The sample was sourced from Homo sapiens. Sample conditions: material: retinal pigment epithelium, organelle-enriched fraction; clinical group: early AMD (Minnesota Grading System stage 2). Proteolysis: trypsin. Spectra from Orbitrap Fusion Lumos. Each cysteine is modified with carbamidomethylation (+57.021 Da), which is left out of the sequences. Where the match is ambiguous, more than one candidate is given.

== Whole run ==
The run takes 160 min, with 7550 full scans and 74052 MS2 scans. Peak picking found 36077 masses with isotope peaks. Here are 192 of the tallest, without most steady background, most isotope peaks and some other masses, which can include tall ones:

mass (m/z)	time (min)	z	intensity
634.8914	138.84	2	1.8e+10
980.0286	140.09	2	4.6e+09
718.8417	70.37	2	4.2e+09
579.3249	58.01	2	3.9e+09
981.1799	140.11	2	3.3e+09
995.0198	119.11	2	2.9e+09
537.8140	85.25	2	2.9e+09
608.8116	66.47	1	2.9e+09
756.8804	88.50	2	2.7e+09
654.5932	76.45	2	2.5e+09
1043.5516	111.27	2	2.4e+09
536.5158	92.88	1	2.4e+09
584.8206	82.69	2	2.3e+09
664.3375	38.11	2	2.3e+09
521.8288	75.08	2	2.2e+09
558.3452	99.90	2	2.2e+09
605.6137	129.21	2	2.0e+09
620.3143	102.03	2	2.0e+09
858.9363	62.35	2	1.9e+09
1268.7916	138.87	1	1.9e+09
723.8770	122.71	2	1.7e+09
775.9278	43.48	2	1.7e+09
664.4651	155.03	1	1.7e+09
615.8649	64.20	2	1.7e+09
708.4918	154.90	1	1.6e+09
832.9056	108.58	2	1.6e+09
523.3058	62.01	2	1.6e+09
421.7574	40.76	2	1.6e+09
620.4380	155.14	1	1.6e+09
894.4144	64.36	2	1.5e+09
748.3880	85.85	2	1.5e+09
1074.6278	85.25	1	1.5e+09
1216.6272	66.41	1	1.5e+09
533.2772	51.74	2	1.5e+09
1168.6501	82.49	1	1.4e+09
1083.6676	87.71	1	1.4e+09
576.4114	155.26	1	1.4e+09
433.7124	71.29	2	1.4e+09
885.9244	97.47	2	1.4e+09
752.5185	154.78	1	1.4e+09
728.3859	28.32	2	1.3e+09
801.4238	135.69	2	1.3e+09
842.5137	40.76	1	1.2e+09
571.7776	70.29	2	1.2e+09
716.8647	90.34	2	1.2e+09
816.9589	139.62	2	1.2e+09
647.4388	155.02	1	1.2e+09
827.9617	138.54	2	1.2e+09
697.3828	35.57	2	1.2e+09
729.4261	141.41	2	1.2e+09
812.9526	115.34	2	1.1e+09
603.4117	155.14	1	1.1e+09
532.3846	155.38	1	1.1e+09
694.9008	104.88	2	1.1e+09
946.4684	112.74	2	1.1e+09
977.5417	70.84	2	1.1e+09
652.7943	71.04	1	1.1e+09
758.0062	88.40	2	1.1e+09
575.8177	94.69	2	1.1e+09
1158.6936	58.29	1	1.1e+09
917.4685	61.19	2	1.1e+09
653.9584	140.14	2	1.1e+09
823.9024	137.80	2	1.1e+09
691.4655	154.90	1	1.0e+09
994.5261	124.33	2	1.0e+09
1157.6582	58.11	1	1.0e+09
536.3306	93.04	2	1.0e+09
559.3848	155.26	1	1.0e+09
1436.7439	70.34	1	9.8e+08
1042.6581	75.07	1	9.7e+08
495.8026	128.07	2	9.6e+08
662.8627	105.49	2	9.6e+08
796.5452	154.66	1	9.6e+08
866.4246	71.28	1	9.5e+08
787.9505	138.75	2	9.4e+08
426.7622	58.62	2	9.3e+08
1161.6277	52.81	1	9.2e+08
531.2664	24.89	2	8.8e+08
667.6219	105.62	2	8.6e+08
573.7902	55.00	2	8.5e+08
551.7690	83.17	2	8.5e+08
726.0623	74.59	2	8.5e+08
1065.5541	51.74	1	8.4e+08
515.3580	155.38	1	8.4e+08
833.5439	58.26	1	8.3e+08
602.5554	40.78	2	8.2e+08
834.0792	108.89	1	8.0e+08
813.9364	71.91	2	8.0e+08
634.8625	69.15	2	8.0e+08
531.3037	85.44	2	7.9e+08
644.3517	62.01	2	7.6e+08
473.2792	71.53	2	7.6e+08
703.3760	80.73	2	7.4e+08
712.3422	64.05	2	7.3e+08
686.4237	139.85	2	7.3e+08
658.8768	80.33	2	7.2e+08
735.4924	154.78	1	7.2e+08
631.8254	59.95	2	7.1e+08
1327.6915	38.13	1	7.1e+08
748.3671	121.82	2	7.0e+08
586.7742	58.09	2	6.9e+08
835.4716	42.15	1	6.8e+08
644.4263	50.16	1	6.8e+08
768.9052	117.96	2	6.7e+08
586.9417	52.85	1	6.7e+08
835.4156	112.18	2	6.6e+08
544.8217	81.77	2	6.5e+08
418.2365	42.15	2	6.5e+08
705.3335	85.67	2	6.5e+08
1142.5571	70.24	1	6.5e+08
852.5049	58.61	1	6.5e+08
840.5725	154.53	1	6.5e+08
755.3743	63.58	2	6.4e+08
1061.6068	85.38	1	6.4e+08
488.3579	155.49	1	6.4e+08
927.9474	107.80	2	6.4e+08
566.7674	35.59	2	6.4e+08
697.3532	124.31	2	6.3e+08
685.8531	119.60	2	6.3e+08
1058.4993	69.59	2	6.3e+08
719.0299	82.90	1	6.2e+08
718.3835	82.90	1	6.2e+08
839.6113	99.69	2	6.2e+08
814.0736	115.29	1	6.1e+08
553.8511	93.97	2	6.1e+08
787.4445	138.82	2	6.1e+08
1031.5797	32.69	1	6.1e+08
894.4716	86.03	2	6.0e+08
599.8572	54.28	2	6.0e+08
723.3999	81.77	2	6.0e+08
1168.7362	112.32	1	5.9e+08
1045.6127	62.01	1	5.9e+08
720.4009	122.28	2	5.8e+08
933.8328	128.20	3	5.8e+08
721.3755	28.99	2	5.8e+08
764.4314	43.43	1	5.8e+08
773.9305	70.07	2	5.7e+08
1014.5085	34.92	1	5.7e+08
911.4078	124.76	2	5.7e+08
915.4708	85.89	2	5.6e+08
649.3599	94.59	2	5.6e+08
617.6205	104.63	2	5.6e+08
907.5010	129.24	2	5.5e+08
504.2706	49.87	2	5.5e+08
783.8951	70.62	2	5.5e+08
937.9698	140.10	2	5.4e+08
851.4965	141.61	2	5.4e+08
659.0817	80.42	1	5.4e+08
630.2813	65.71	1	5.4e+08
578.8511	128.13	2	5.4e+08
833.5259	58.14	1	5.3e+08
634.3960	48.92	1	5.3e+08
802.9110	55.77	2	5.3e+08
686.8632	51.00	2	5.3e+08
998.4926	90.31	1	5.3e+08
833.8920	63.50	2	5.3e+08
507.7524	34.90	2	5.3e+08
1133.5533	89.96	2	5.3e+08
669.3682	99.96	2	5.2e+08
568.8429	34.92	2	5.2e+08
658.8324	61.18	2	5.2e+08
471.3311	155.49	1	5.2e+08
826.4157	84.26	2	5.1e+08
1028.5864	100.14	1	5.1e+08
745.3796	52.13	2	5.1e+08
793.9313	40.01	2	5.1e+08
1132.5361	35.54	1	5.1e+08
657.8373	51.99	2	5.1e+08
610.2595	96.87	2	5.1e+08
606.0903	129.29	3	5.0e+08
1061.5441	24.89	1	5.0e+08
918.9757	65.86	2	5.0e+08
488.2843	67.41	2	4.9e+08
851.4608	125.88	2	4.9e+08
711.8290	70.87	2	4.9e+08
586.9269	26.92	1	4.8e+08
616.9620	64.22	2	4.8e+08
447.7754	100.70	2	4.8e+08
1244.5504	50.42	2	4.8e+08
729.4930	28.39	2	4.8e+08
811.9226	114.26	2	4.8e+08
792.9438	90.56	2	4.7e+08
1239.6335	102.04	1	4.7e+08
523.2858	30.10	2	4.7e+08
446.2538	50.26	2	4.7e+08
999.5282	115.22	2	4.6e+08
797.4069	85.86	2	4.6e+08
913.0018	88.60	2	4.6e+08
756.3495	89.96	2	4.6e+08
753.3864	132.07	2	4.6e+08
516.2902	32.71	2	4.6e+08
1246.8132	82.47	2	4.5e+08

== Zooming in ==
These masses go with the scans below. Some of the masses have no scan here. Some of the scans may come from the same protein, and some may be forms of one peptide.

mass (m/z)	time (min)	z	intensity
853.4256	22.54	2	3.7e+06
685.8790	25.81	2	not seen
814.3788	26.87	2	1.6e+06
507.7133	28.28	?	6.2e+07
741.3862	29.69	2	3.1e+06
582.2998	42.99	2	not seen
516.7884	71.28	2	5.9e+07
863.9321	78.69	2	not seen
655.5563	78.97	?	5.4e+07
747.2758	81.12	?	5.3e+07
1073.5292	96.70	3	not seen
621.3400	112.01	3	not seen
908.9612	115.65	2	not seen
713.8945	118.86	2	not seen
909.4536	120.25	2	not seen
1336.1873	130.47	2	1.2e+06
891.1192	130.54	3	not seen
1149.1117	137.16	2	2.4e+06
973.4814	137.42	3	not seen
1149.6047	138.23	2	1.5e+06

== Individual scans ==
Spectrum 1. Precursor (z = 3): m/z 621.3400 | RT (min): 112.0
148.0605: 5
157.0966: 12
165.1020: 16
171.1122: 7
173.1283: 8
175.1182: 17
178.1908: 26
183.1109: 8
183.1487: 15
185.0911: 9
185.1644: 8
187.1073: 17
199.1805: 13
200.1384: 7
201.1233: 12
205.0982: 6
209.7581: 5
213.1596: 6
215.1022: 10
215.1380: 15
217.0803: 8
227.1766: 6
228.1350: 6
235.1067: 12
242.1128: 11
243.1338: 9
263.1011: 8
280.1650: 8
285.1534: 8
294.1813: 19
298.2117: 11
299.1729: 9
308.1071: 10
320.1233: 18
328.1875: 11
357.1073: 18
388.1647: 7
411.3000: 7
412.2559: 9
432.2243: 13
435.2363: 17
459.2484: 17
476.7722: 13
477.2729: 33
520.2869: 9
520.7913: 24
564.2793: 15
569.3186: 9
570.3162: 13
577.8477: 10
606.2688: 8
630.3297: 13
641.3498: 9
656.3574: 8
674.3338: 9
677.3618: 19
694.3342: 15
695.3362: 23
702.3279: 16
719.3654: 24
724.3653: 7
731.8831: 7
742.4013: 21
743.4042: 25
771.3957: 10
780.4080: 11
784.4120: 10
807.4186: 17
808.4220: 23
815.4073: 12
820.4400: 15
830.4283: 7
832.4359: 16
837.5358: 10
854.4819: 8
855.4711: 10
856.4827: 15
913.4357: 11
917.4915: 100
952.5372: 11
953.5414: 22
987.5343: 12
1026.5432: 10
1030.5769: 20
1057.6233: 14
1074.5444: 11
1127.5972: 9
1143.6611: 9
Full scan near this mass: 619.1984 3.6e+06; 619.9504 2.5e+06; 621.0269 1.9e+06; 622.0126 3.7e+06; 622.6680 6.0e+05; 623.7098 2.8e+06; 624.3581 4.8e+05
Identified fragments: 298.2117 is int(LAL); 299.1729 is int(NLA); 308.1071 is b2; 388.1647 is int(CNL); 412.2559 is int(NLAL); 459.2484 is y8^2+; 606.2688 is b5; 656.3574 is int(PTVTKE); 702.3279 is b6-NH3; 815.4073 is b7-NH3; 820.4400 is y7; 832.4359 is b7; 917.4915 is y8; 1030.5769 is y9; 1143.6611 is y10
Candidate: FCNLALLLPTVTKEDK
Probability: 90%
Competing matches: nothing close
Likely also present: KENIIAFEEIIEPYR, charge 3, m/z 622.00; its peaks: 175.1182 is y1; 435.2363 is y3; 564.2793 is y4; 677.3618 is y5; 1074.5444 is b9

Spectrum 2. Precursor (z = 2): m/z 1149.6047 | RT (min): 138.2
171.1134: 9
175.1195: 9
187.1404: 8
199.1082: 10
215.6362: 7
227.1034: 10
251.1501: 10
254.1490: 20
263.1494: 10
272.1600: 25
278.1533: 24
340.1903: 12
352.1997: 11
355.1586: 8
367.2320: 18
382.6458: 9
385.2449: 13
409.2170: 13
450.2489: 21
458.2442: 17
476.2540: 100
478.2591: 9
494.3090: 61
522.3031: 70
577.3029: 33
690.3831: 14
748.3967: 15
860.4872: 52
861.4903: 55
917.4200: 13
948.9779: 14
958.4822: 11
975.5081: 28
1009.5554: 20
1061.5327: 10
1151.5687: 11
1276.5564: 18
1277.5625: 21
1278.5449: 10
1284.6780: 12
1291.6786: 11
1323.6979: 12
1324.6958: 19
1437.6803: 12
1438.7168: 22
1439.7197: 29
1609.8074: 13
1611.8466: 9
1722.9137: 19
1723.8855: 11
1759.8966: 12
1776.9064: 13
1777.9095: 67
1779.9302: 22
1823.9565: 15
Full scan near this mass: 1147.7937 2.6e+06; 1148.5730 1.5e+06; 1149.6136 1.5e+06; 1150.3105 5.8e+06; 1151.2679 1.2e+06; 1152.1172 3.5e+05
Identified fragments: 171.1134 is b2; 199.1082 is int(TP); 227.1034 is int(PE); 251.1501 is int(LH); 254.1490 is b3-H2O; 272.1600 is b3; 278.1533 is y2; 352.1997 is int(TLH); 367.2320 is b4-H2O; 385.2449 is b4; 458.2442 is y4-H2O; 476.2540 is y4; 494.3090 is a5; 522.3031 is b5; 577.3029 is y5; 690.3831 is y6; 748.3967 is b7; 860.4872 is y8; 861.4903 is b8; 948.9779 is y17-NH3^2+; 958.4822 is y9-NH3; 975.5081 is y9; 1323.6979 is b12; 1324.6958 is b12 iso1; 1438.7168 is b13; 1439.7197 is b13 iso1; 1759.8966 is y16-NH3; 1776.9064 is y16
Candidate: GITLHPELFSIDN[Deamidated]GLLTPTMK
Probability: 99%
Competing matches: nothing close

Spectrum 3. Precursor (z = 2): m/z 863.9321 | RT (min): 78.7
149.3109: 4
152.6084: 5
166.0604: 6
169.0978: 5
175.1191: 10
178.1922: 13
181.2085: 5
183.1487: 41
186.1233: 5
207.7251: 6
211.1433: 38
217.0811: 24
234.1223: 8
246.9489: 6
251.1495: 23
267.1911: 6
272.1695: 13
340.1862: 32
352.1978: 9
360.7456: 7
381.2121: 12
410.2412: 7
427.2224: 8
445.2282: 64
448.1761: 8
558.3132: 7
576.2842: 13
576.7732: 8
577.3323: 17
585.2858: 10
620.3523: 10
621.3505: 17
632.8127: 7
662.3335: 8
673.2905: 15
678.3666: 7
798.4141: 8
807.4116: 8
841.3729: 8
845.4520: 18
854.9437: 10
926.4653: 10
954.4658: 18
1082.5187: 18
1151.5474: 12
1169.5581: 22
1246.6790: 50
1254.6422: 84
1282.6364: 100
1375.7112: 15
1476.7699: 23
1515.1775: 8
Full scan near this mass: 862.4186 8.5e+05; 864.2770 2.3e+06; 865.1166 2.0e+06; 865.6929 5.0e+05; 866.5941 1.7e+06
Identified fragments: 169.0978 is int(PA); 183.1487 is int(LP-CO); 211.1433 is int(LP); 217.0811 is y2-H2O; 340.1862 is int(PLE); 410.2412 is int(QPAL); 427.2224 is y4-H2O; 445.2282 is y4; 448.1761 is b3; 558.3132 is y5; 576.7732 is b10-NH3^2+; 585.2858 is b10^2+; 632.8127 is b11-H2O^2+; 673.2905 is b5; 798.4141 is y14^2+; 841.3729 is b7; 926.4653 is a8; 954.4658 is b8; 1082.5187 is b9; 1151.5474 is b10-H2O; 1169.5581 is b10; 1254.6422 is a11; 1282.6364 is b11
Candidate: MCRPQPALQSLPLES
Probability: 99%
Competing matches: nothing close

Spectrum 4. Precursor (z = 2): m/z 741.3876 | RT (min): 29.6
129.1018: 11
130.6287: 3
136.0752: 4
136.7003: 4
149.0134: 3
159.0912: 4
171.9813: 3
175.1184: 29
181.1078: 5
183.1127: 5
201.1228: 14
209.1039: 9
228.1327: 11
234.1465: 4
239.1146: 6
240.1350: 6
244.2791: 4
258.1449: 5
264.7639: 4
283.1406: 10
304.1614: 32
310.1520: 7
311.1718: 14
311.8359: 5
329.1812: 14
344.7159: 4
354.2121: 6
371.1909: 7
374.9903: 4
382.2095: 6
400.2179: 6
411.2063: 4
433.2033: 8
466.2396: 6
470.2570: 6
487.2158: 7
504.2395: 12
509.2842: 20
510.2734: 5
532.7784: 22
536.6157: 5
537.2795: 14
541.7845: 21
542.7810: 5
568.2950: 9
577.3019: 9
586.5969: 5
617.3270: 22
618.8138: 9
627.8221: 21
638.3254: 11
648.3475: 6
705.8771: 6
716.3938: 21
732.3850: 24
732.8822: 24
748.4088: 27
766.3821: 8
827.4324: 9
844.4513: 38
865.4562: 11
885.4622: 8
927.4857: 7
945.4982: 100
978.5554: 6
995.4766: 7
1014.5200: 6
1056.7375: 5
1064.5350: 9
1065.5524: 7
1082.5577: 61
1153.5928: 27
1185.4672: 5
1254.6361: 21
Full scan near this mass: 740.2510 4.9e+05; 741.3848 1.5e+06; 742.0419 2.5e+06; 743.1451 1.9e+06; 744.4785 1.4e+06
Identified fragments: 175.1184 is y1; 181.1078 is int(AH-CO); 183.1127 is int(VT-H2O); 201.1228 is int(VT); 209.1039 is int(AH); 228.1327 is b3; 239.1146 is int(HT); 240.1350 is int(GVT-H2O); 258.1449 is int(GVT); 304.1614 is y2; 310.1520 is int(TAH); 311.1718 is b4-H2O; 329.1812 is b4; 382.2095 is b5-H2O; 400.2179 is b5; 433.2033 is y3; 466.2396 is int(HTQV); 487.2158 is y4-NH3; 504.2395 is y4; 509.2842 is a6; 532.7784 is y9-H2O^2+; 537.2795 is b6; 541.7845 is y9^2+; 568.2950 is y10-H2O^2+; 577.3019 is y10^2+; 617.3270 is y5; 618.8138 is y11-H2O^2+; 627.8221 is y11^2+; 638.3254 is b7; 705.8771 is y13^2+; 716.3938 is y6; 732.3850 is precursor-H2O^2+; 732.8822 is precursor-NH3^2+; 766.3821 is b8; 827.4324 is y7-NH3; 844.4513 is y7; 865.4562 is b9; 927.4857 is y8-H2O; 945.4982 is y8; 1064.5350 is y9-H2O; 1082.5577 is y9; 1153.5928 is y10; 1254.6361 is y11
Candidate: AGVTAHTQVLAEER
Probability: 99%
Competing matches: nothing close

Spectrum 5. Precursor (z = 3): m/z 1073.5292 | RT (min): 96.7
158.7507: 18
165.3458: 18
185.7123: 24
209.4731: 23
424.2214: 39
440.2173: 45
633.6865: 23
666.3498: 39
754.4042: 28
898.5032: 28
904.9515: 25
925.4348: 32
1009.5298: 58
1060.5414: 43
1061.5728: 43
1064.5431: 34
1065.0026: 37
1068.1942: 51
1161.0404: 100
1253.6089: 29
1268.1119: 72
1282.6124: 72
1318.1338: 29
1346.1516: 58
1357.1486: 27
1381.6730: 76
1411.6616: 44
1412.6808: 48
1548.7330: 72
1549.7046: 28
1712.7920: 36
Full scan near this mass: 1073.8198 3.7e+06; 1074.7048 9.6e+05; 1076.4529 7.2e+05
Identified fragments: 440.2173 is b4-NH3; 666.3498 is b7-H2O; 754.4042 is b14^2+; 898.5032 is b9; 1009.5298 is y9; 1161.0404 is y20^2+; 1268.1119 is y22^2+; 1282.6124 is y12; 1346.1516 is y24^2+; 1381.6730 is y25^2+; 1411.6616 is y13; 1548.7330 is y14
Candidate: KDNVAGVTLPVFEHYHEGTDSYELTGLAR
Probability: 90%
Competing matches: nothing close

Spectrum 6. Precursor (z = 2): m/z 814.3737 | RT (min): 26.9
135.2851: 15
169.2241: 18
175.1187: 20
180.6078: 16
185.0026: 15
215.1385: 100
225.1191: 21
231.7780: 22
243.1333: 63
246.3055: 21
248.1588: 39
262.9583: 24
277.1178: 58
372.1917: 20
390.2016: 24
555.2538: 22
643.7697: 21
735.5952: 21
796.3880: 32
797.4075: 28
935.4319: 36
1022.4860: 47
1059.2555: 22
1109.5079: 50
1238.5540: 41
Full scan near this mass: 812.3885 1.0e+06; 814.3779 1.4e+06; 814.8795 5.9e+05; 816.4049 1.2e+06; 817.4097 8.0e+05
Identified fragments: 215.1385 is a2; 225.1191 is b2-H2O; 243.1333 is b2; 248.1588 is y2; 277.1178 is int(FE); 372.1917 is b3-H2O; 390.2016 is b3; 555.2538 is y10^2+; 935.4319 is y8; 1022.4860 is y9; 1109.5079 is y10; 1238.5540 is y11
Candidate: ELFESSTNN[Deamidated]NKDTK
Probability: 35%
Competing matches: ELFESSTNNN[Deamidated]KDTK 30%; ELFESSTN[Deamidated]NNKDTK 20%; other 15%

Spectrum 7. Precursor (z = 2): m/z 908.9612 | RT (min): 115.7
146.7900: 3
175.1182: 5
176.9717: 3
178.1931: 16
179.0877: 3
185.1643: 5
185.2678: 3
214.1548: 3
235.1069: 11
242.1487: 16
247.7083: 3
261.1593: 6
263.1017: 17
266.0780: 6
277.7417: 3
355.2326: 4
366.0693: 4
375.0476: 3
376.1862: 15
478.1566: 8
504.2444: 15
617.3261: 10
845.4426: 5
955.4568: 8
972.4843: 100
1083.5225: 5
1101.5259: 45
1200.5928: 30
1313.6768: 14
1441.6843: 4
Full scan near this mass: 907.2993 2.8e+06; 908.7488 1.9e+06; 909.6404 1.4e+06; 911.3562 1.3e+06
Identified fragments: 175.1182 is y1; 214.1548 is int(LQ-CO); 235.1069 is a2; 242.1487 is int(LQ); 261.1593 is int(FL); 263.1017 is b2; 355.2326 is int(LQL); 376.1862 is b3; 504.2444 is b4; 617.3261 is b5; 845.4426 is b7; 955.4568 is y11-NH3; 972.4843 is y11; 1083.5225 is y12-H2O; 1101.5259 is y12; 1200.5928 is y13; 1313.6768 is y14
Candidate: DFLQLVEPGGGGSANSLR
Probability: 90%
Competing matches: nothing close

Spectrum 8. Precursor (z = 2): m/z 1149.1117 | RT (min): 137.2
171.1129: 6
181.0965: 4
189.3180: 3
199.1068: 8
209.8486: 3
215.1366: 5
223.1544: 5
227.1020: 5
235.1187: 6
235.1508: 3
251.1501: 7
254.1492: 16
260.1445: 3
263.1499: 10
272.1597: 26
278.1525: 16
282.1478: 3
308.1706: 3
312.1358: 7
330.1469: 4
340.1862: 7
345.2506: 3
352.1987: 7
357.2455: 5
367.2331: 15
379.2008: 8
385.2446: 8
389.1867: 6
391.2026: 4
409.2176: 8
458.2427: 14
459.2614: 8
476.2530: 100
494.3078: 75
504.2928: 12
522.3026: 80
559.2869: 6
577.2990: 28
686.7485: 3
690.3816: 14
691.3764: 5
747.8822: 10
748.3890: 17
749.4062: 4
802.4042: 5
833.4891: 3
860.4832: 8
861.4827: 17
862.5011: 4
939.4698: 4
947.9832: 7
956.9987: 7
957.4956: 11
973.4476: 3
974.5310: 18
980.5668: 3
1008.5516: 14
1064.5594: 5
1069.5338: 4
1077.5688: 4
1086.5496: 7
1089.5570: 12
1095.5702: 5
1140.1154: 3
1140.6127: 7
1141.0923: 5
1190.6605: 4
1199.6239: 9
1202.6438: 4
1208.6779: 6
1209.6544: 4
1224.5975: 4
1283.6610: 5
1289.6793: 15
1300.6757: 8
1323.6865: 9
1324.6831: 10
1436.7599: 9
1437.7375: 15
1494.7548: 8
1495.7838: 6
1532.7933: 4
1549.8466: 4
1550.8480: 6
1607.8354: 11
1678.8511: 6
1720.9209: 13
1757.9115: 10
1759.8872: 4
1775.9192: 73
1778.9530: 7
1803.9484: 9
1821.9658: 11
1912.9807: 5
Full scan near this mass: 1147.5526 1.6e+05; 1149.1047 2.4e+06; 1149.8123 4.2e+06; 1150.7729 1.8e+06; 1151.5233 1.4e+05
Compared with scan 2, the neutral mass is about 0.99 Da lighter. Recurring here: that scan's b7, b8, b12, y2, y4, y5, y6 and y8. Shifted by that mass: that scan's b13 to 1437.7375, y9 to 974.5310, y16 to 1775.9192.
Identified fragments: 171.1129 is b2; 181.0965 is int(TP-H2O); 199.1068 is int(TP); 215.1366 is int(IT); 223.1544 is int(LH-CO); 227.1020 is int(PE); 235.1187 is int(HP); 251.1501 is int(LH); 254.1492 is b3-H2O; 260.1445 is y2-H2O; 272.1597 is b3; 278.1525 is y2; 312.1358 is int(PTM-H2O); 330.1469 is int(PTM); 340.1862 is int(PEL); 352.1987 is int(TLH); 367.2331 is b4-H2O; 379.2008 is y3; 385.2446 is b4; 458.2427 is y4-H2O; 476.2530 is y4; 494.3078 is a5; 504.2928 is b5-H2O; 522.3026 is b5; 559.2869 is y5-H2O; 577.2990 is y5; 690.3816 is y6; 747.8822 is b14^2+; 748.3890 is b7; 833.4891 is a8; 860.4832 is y8; 861.4827 is b8; 947.9832 is y17-H2O^2+; 956.9987 is y17^2+; 957.4956 is y9-NH3; 974.5310 is y9; 1008.5516 is b9; 1077.5688 is b10-H2O; 1089.5570 is y10; 1095.5702 is b10; 1140.1154 is precursor-H2O^2+; 1140.6127 is precursor-NH3^2+; 1190.6605 is b11-H2O; 1202.6438 is y11; 1208.6779 is b11; 1289.6793 is y12; 1323.6865 is b12; 1324.6831 is b12 iso1; 1436.7599 is y13; 1437.7375 is b13; 1494.7548 is b14; 1532.7933 is y14-NH3; 1549.8466 is y14; 1550.8480 is y14 iso1; 1607.8354 is b15; 1678.8511 is y15; 1720.9209 is b16; 1757.9115 is y16-H2O; 1775.9192 is y16; 1803.9484 is b17-H2O; 1821.9658 is b17; 1912.9807 is y17
Candidate: GITLHPELFSIDNGLLTPTMK
Probability: 99%
Competing matches: nothing close

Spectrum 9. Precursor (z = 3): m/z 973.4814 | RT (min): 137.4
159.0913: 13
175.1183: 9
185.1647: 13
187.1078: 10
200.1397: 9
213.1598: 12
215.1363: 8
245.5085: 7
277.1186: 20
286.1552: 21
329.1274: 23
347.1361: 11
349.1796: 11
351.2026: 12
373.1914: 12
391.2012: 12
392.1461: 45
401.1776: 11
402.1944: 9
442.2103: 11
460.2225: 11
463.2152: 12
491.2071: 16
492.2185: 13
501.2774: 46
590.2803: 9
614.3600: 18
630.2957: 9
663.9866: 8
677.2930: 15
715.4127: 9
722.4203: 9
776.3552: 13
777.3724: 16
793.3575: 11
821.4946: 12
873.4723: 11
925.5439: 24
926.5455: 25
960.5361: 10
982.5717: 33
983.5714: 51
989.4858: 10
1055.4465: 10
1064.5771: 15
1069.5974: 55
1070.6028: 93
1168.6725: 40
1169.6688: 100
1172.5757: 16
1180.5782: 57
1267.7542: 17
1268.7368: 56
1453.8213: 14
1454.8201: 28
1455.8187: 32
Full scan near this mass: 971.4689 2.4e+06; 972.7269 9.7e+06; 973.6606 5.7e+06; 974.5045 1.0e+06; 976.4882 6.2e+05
Identified fragments: 175.1183 is y1; 185.1647 is a2; 213.1598 is b2; 349.1796 is y3; 373.1914 is b3; 442.2103 is b4-H2O; 460.2225 is b4; 722.4203 is y6; 821.4946 is y7; 989.4858 is y17^2+; 1064.5771 is y9; 1180.5782 is y21^2+
Candidate: LVCSVPGVEGDTHFDQLQDVFLLSSR
Probability: 90%
Competing matches: nothing close
Likely also present: FEDVWVVSGPLTLPQTR, charge 2, m/z 972.51; its peaks: 277.1186 is b2; 392.1461 is b3; 501.2774 is y4; 614.3600 is y5; 677.2930 is b5; 715.4127 is y6; 925.5439 is y8; 982.5717 is y9; 1069.5974 is y10; 1168.6725 is y11; 1453.8213 is y13

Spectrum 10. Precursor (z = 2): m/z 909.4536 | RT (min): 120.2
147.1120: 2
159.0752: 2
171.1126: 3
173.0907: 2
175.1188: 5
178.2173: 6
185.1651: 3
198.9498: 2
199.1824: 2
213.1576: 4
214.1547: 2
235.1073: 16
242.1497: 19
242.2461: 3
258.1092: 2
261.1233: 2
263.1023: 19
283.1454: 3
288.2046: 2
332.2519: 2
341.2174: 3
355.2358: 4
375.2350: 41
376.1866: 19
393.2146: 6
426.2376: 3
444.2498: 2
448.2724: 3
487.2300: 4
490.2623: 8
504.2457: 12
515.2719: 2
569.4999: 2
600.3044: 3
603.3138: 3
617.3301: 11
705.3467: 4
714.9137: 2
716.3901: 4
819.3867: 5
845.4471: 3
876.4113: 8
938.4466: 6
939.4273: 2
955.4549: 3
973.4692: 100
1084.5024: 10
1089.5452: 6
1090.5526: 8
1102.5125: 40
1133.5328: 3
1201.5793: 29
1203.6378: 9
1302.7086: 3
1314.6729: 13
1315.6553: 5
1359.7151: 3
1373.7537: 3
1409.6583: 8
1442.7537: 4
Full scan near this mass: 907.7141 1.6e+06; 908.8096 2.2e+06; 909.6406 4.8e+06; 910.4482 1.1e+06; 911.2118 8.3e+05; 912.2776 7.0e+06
Against scan 7, the neutral mass is about 0.98 Da heavier. Shared peaks include that scan's b2, b3, b4, b5, b7 and y1. Moved by the same mass: scan 7's y11 to 973.4692, y12 to 1102.5125, y13 to 1201.5793, y14 to 1314.6729.
Identified fragments: 159.0752 is int(SA); 175.1188 is y1; 185.1651 is int(LV-CO); 213.1576 is int(LV); 214.1547 is int(LQ-CO); 235.1073 is a2; 242.1497 is int(LQ); 263.1023 is b2; 288.2046 is y2; 341.2174 is int(QLV); 355.2358 is int(LQL); 375.2350 is y3; 376.1866 is b3; 490.2623 is y4; 504.2457 is b4; 600.3044 is b5-NH3; 617.3301 is b5; 705.3467 is y7; 716.3901 is b6; 819.3867 is y9; 845.4471 is b7; 876.4113 is y10; 955.4549 is y11-H2O; 973.4692 is y11; 1084.5024 is y12-H2O; 1102.5125 is y12; 1201.5793 is y13; 1314.6729 is y14
Candidate: DFLQLVEPGGGGSAN[Deamidated]SLR
Probability: 99%
Competing matches: nothing close

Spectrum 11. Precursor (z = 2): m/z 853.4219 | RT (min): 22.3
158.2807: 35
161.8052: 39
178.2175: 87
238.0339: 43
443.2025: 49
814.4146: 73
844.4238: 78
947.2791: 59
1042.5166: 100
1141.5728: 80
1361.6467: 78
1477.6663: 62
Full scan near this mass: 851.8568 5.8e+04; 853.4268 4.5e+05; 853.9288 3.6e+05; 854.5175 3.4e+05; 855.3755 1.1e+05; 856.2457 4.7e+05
Identified fragments: 814.4146 is y7; 844.4238 is precursor-H2O^2+; 1042.5166 is y9; 1141.5728 is y10; 1361.6467 is y12
Candidate: TKDGYVEVSGKHEEK
Probability: 90%
Competing matches: nothing close

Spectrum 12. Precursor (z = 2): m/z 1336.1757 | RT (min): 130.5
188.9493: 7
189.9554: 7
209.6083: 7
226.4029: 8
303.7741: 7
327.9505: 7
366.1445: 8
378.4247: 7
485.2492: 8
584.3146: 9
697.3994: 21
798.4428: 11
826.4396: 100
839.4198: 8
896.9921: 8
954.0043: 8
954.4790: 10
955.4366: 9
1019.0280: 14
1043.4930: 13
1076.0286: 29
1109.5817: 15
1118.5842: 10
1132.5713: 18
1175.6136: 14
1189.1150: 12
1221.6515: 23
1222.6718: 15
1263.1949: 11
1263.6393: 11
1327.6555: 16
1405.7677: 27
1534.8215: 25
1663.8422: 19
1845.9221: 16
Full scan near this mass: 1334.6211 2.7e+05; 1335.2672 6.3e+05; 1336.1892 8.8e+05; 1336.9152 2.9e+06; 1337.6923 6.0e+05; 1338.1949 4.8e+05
Identified fragments: 485.2492 is b5; 584.3146 is b6; 697.3994 is b7; 798.4428 is a8; 826.4396 is b8; 839.4198 is y14^2+; 954.0043 is b18^2+; 1076.0286 is b20^2+; 1132.5713 is b21^2+; 1189.1150 is b22^2+; 1221.6515 is b12; 1327.6555 is precursor-NH3^2+; 1405.7677 is b14; 1534.8215 is b15; 1663.8422 is b16; 1845.9221 is y16
Candidate: RAAGEVLEPANLLAEEKDEDLLFE
Probability: 99%
Competing matches: nothing close

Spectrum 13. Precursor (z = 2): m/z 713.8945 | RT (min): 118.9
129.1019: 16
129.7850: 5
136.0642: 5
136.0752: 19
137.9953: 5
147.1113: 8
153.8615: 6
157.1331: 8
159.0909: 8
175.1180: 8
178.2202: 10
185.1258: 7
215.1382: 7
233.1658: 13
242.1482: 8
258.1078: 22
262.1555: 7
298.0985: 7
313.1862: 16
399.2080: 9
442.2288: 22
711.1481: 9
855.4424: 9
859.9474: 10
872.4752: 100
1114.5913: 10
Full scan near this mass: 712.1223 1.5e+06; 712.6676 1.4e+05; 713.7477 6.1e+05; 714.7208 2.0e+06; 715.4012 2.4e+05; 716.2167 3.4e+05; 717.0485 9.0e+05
Identified fragments: 157.1331 is a2; 159.0909 is imm(W); 175.1180 is y1; 185.1258 is b2; 242.1482 is int(IQ); 258.1078 is int(QE); 313.1862 is b3; 442.2288 is b4; 855.4424 is y7-NH3; 872.4752 is y7; 1114.5913 is y9
Candidate: AIQEIPPGIFWR
Probability: 90%
Competing matches: nothing close

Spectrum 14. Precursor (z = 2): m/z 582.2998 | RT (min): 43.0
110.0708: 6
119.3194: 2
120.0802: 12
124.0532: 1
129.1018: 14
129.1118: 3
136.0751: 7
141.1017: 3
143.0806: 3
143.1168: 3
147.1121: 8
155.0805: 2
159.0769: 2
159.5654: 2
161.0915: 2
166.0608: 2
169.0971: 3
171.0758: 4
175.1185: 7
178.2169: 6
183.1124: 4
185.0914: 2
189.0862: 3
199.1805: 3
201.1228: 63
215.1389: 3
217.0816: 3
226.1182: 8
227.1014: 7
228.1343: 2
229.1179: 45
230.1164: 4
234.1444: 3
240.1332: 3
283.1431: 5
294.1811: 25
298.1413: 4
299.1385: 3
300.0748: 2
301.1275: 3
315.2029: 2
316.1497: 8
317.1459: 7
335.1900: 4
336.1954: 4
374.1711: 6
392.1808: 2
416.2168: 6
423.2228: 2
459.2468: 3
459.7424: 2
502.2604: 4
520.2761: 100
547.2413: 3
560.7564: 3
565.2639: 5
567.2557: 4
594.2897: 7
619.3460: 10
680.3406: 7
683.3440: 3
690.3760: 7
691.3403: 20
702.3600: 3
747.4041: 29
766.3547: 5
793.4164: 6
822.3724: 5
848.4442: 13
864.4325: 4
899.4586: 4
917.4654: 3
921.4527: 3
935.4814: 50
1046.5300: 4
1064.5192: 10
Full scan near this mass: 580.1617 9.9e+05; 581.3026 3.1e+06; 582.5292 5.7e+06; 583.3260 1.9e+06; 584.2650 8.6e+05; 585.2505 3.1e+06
Identified fragments: 120.0802 is imm(F); 129.1018 is y1-H2O; 147.1121 is y1; 159.0769 is int(TG); 161.0915 is int(ST-CO); 171.0758 is int(ST-H2O); 189.0862 is int(ST); 201.1228 is a2; 217.0816 is int(ES); 227.1014 is int(PE); 228.1343 is int(GAV); 229.1179 is b2; 294.1811 is y2; 298.1413 is b3-H2O; 316.1497 is b3; 317.1459 is int(STGA); 374.1711 is int(PEF); 416.2168 is y8-NH3^2+; 423.2228 is y3; 502.2604 is y4-H2O; 520.2761 is y4; 619.3460 is y5; 690.3760 is y6; 747.4041 is y7; 848.4442 is y8; 917.4654 is y9-H2O; 935.4814 is y9; 1064.5192 is y10
Candidate: VESTGAVPEFK
Probability: 99%
Competing matches: nothing close

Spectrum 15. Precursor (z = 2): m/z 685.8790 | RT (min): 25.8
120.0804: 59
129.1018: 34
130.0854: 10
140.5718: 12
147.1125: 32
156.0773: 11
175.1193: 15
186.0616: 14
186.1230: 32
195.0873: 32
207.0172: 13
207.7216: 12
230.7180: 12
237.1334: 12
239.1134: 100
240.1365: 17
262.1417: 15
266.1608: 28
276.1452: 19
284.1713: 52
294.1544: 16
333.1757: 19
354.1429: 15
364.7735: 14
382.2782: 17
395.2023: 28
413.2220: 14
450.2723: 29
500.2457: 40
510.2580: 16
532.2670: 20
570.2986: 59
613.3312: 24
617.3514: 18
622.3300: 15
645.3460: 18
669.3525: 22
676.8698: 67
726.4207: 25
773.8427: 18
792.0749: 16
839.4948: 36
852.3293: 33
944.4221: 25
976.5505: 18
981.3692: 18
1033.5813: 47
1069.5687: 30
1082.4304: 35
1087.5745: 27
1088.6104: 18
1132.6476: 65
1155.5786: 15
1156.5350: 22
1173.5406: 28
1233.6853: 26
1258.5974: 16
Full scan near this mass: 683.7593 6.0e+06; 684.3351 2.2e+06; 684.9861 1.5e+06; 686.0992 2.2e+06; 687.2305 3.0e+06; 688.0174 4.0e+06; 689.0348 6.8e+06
Identified fragments: 129.1018 is y1-H2O; 130.0854 is y1-NH3; 147.1125 is y1; 195.0873 is int(GH); 239.1134 is b2; 266.1608 is y2-H2O; 284.1713 is y2; 294.1544 is int(VGH); 354.1429 is int(SEH); 395.2023 is b4; 500.2457 is y4; 532.2670 is b5; 613.3312 is y5; 617.3514 is y11^2+; 645.3460 is b6; 676.8698 is precursor-H2O^2+; 726.4207 is y6; 839.4948 is y7; 976.5505 is y8; 1033.5813 is y9; 1069.5687 is b10-H2O; 1087.5745 is b10; 1132.6476 is y10; 1233.6853 is y11
Candidate: HTVGHIILSEHK
Probability: 99%
Competing matches: nothing close

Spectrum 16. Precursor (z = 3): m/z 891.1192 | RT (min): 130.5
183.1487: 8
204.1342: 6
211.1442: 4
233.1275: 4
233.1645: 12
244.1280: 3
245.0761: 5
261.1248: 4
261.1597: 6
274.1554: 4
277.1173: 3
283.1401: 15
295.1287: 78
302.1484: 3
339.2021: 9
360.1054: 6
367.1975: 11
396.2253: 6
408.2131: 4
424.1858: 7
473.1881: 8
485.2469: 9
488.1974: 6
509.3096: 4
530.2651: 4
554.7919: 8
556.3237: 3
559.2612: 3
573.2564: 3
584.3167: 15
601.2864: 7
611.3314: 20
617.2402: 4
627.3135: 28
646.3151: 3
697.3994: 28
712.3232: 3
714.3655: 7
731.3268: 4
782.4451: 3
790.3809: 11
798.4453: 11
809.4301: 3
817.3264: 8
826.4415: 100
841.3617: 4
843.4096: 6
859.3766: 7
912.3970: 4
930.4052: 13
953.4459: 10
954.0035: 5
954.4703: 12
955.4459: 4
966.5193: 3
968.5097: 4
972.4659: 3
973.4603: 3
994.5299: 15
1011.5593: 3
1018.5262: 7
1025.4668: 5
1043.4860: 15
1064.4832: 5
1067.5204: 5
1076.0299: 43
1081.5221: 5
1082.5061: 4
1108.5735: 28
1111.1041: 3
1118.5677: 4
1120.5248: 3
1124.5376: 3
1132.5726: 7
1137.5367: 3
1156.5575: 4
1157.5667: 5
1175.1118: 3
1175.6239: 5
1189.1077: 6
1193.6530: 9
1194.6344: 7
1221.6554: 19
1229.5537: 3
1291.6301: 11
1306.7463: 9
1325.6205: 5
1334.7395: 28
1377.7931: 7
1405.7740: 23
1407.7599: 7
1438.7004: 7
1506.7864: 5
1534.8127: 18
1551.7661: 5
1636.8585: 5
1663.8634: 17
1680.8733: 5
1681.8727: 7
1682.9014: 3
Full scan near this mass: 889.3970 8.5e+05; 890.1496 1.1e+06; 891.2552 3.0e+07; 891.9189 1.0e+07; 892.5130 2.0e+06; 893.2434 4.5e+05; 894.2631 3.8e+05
The same neutral mass as scan 12, at another charge and at about the same time. Shared peaks include that scan's b12, b14, b15, b16, b18^2+, b20^2+, b21^2+ and b22^2+.
Identified fragments: 233.1645 is int(LF-CO); 244.1280 is int(KD); 245.0761 is int(DE); 261.1597 is int(LF); 277.1173 is y2-H2O; 283.1401 is int(PAN); 295.1287 is y2; 360.1054 is int(DED); 396.2253 is int(PANL); 408.2131 is y3; 473.1881 is int(DEDL); 485.2469 is b5; 488.1974 is int(KDED); 509.3096 is int(PANLL); 554.7919 is b11^2+; 556.3237 is a6; 584.3167 is b6; 611.3314 is b12^2+; 697.3994 is b7; 798.4453 is a8; 826.4415 is b8; 954.0035 is b18^2+; 994.5299 is b10; 1018.5262 is b19^2+; 1067.5204 is b20-NH3^2+; 1076.0299 is b20^2+; 1108.5735 is b11; 1132.5726 is b21^2+; 1137.5367 is y9; 1189.1077 is b22^2+; 1221.6554 is b12; 1306.7463 is a13; 1334.7395 is b13; 1405.7740 is b14; 1534.8127 is b15; 1663.8634 is b16
Candidate: RAAGEVLEPANLLAEEKDEDLLFE
Probability: 99%
Competing matches: nothing close

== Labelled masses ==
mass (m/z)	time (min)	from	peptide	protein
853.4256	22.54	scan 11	TKDGYVEVSGKHEEK	HSPB8
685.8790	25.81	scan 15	HTVGHIILSEHK	MERTK
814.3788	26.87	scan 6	ELFESSTNN[Deamidated]NKDTK (site uncertain)	MYO6
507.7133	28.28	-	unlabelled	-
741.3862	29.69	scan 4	AGVTAHTQVLAEER	SEMA3B
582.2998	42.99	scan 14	VESTGAVPEFK	HSDL2
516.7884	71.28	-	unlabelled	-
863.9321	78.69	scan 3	MCRPQPALQSLPLES	SEMA3B
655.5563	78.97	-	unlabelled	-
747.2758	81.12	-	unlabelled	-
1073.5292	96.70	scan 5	KDNVAGVTLPVFEHYHEGTDSYELTGLAR	ATP6V1D
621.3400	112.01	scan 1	FCNLALLLPTVTKEDK	RMDN2
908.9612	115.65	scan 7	DFLQLVEPGGGGSANSLR	SEMA3B
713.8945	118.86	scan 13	AIQEIPPGIFWR	TENM3
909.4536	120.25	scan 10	DFLQLVEPGGGGSAN[Deamidated]SLR	SEMA3B
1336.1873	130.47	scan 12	RAAGEVLEPANLLAEEKDEDLLFE	ATP6V1D
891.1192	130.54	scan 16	RAAGEVLEPANLLAEEKDEDLLFE	ATP6V1D
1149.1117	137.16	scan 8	GITLHPELFSIDNGLLTPTMK	ACSL1
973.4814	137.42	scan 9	LVCSVPGVEGDTHFDQLQDVFLLSSR	SEMA3B
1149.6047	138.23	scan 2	GITLHPELFSIDN[Deamidated]GLLTPTMK	ACSL1

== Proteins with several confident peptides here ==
- Scans 3, 4, 7, 9 and 10: 4 peptides of Semaphorin-3B (SEMA3B, Q13214). These scans cover residues 291-316, 608-621 and 691-723 of its 749 residues.
- Scans 5, 12 and 16: 2 peptides of V-type proton ATPase subunit D (ATP6V1D, Q9Y5K8). These scans cover residues 98-126 and 224-247 of its 247 residues.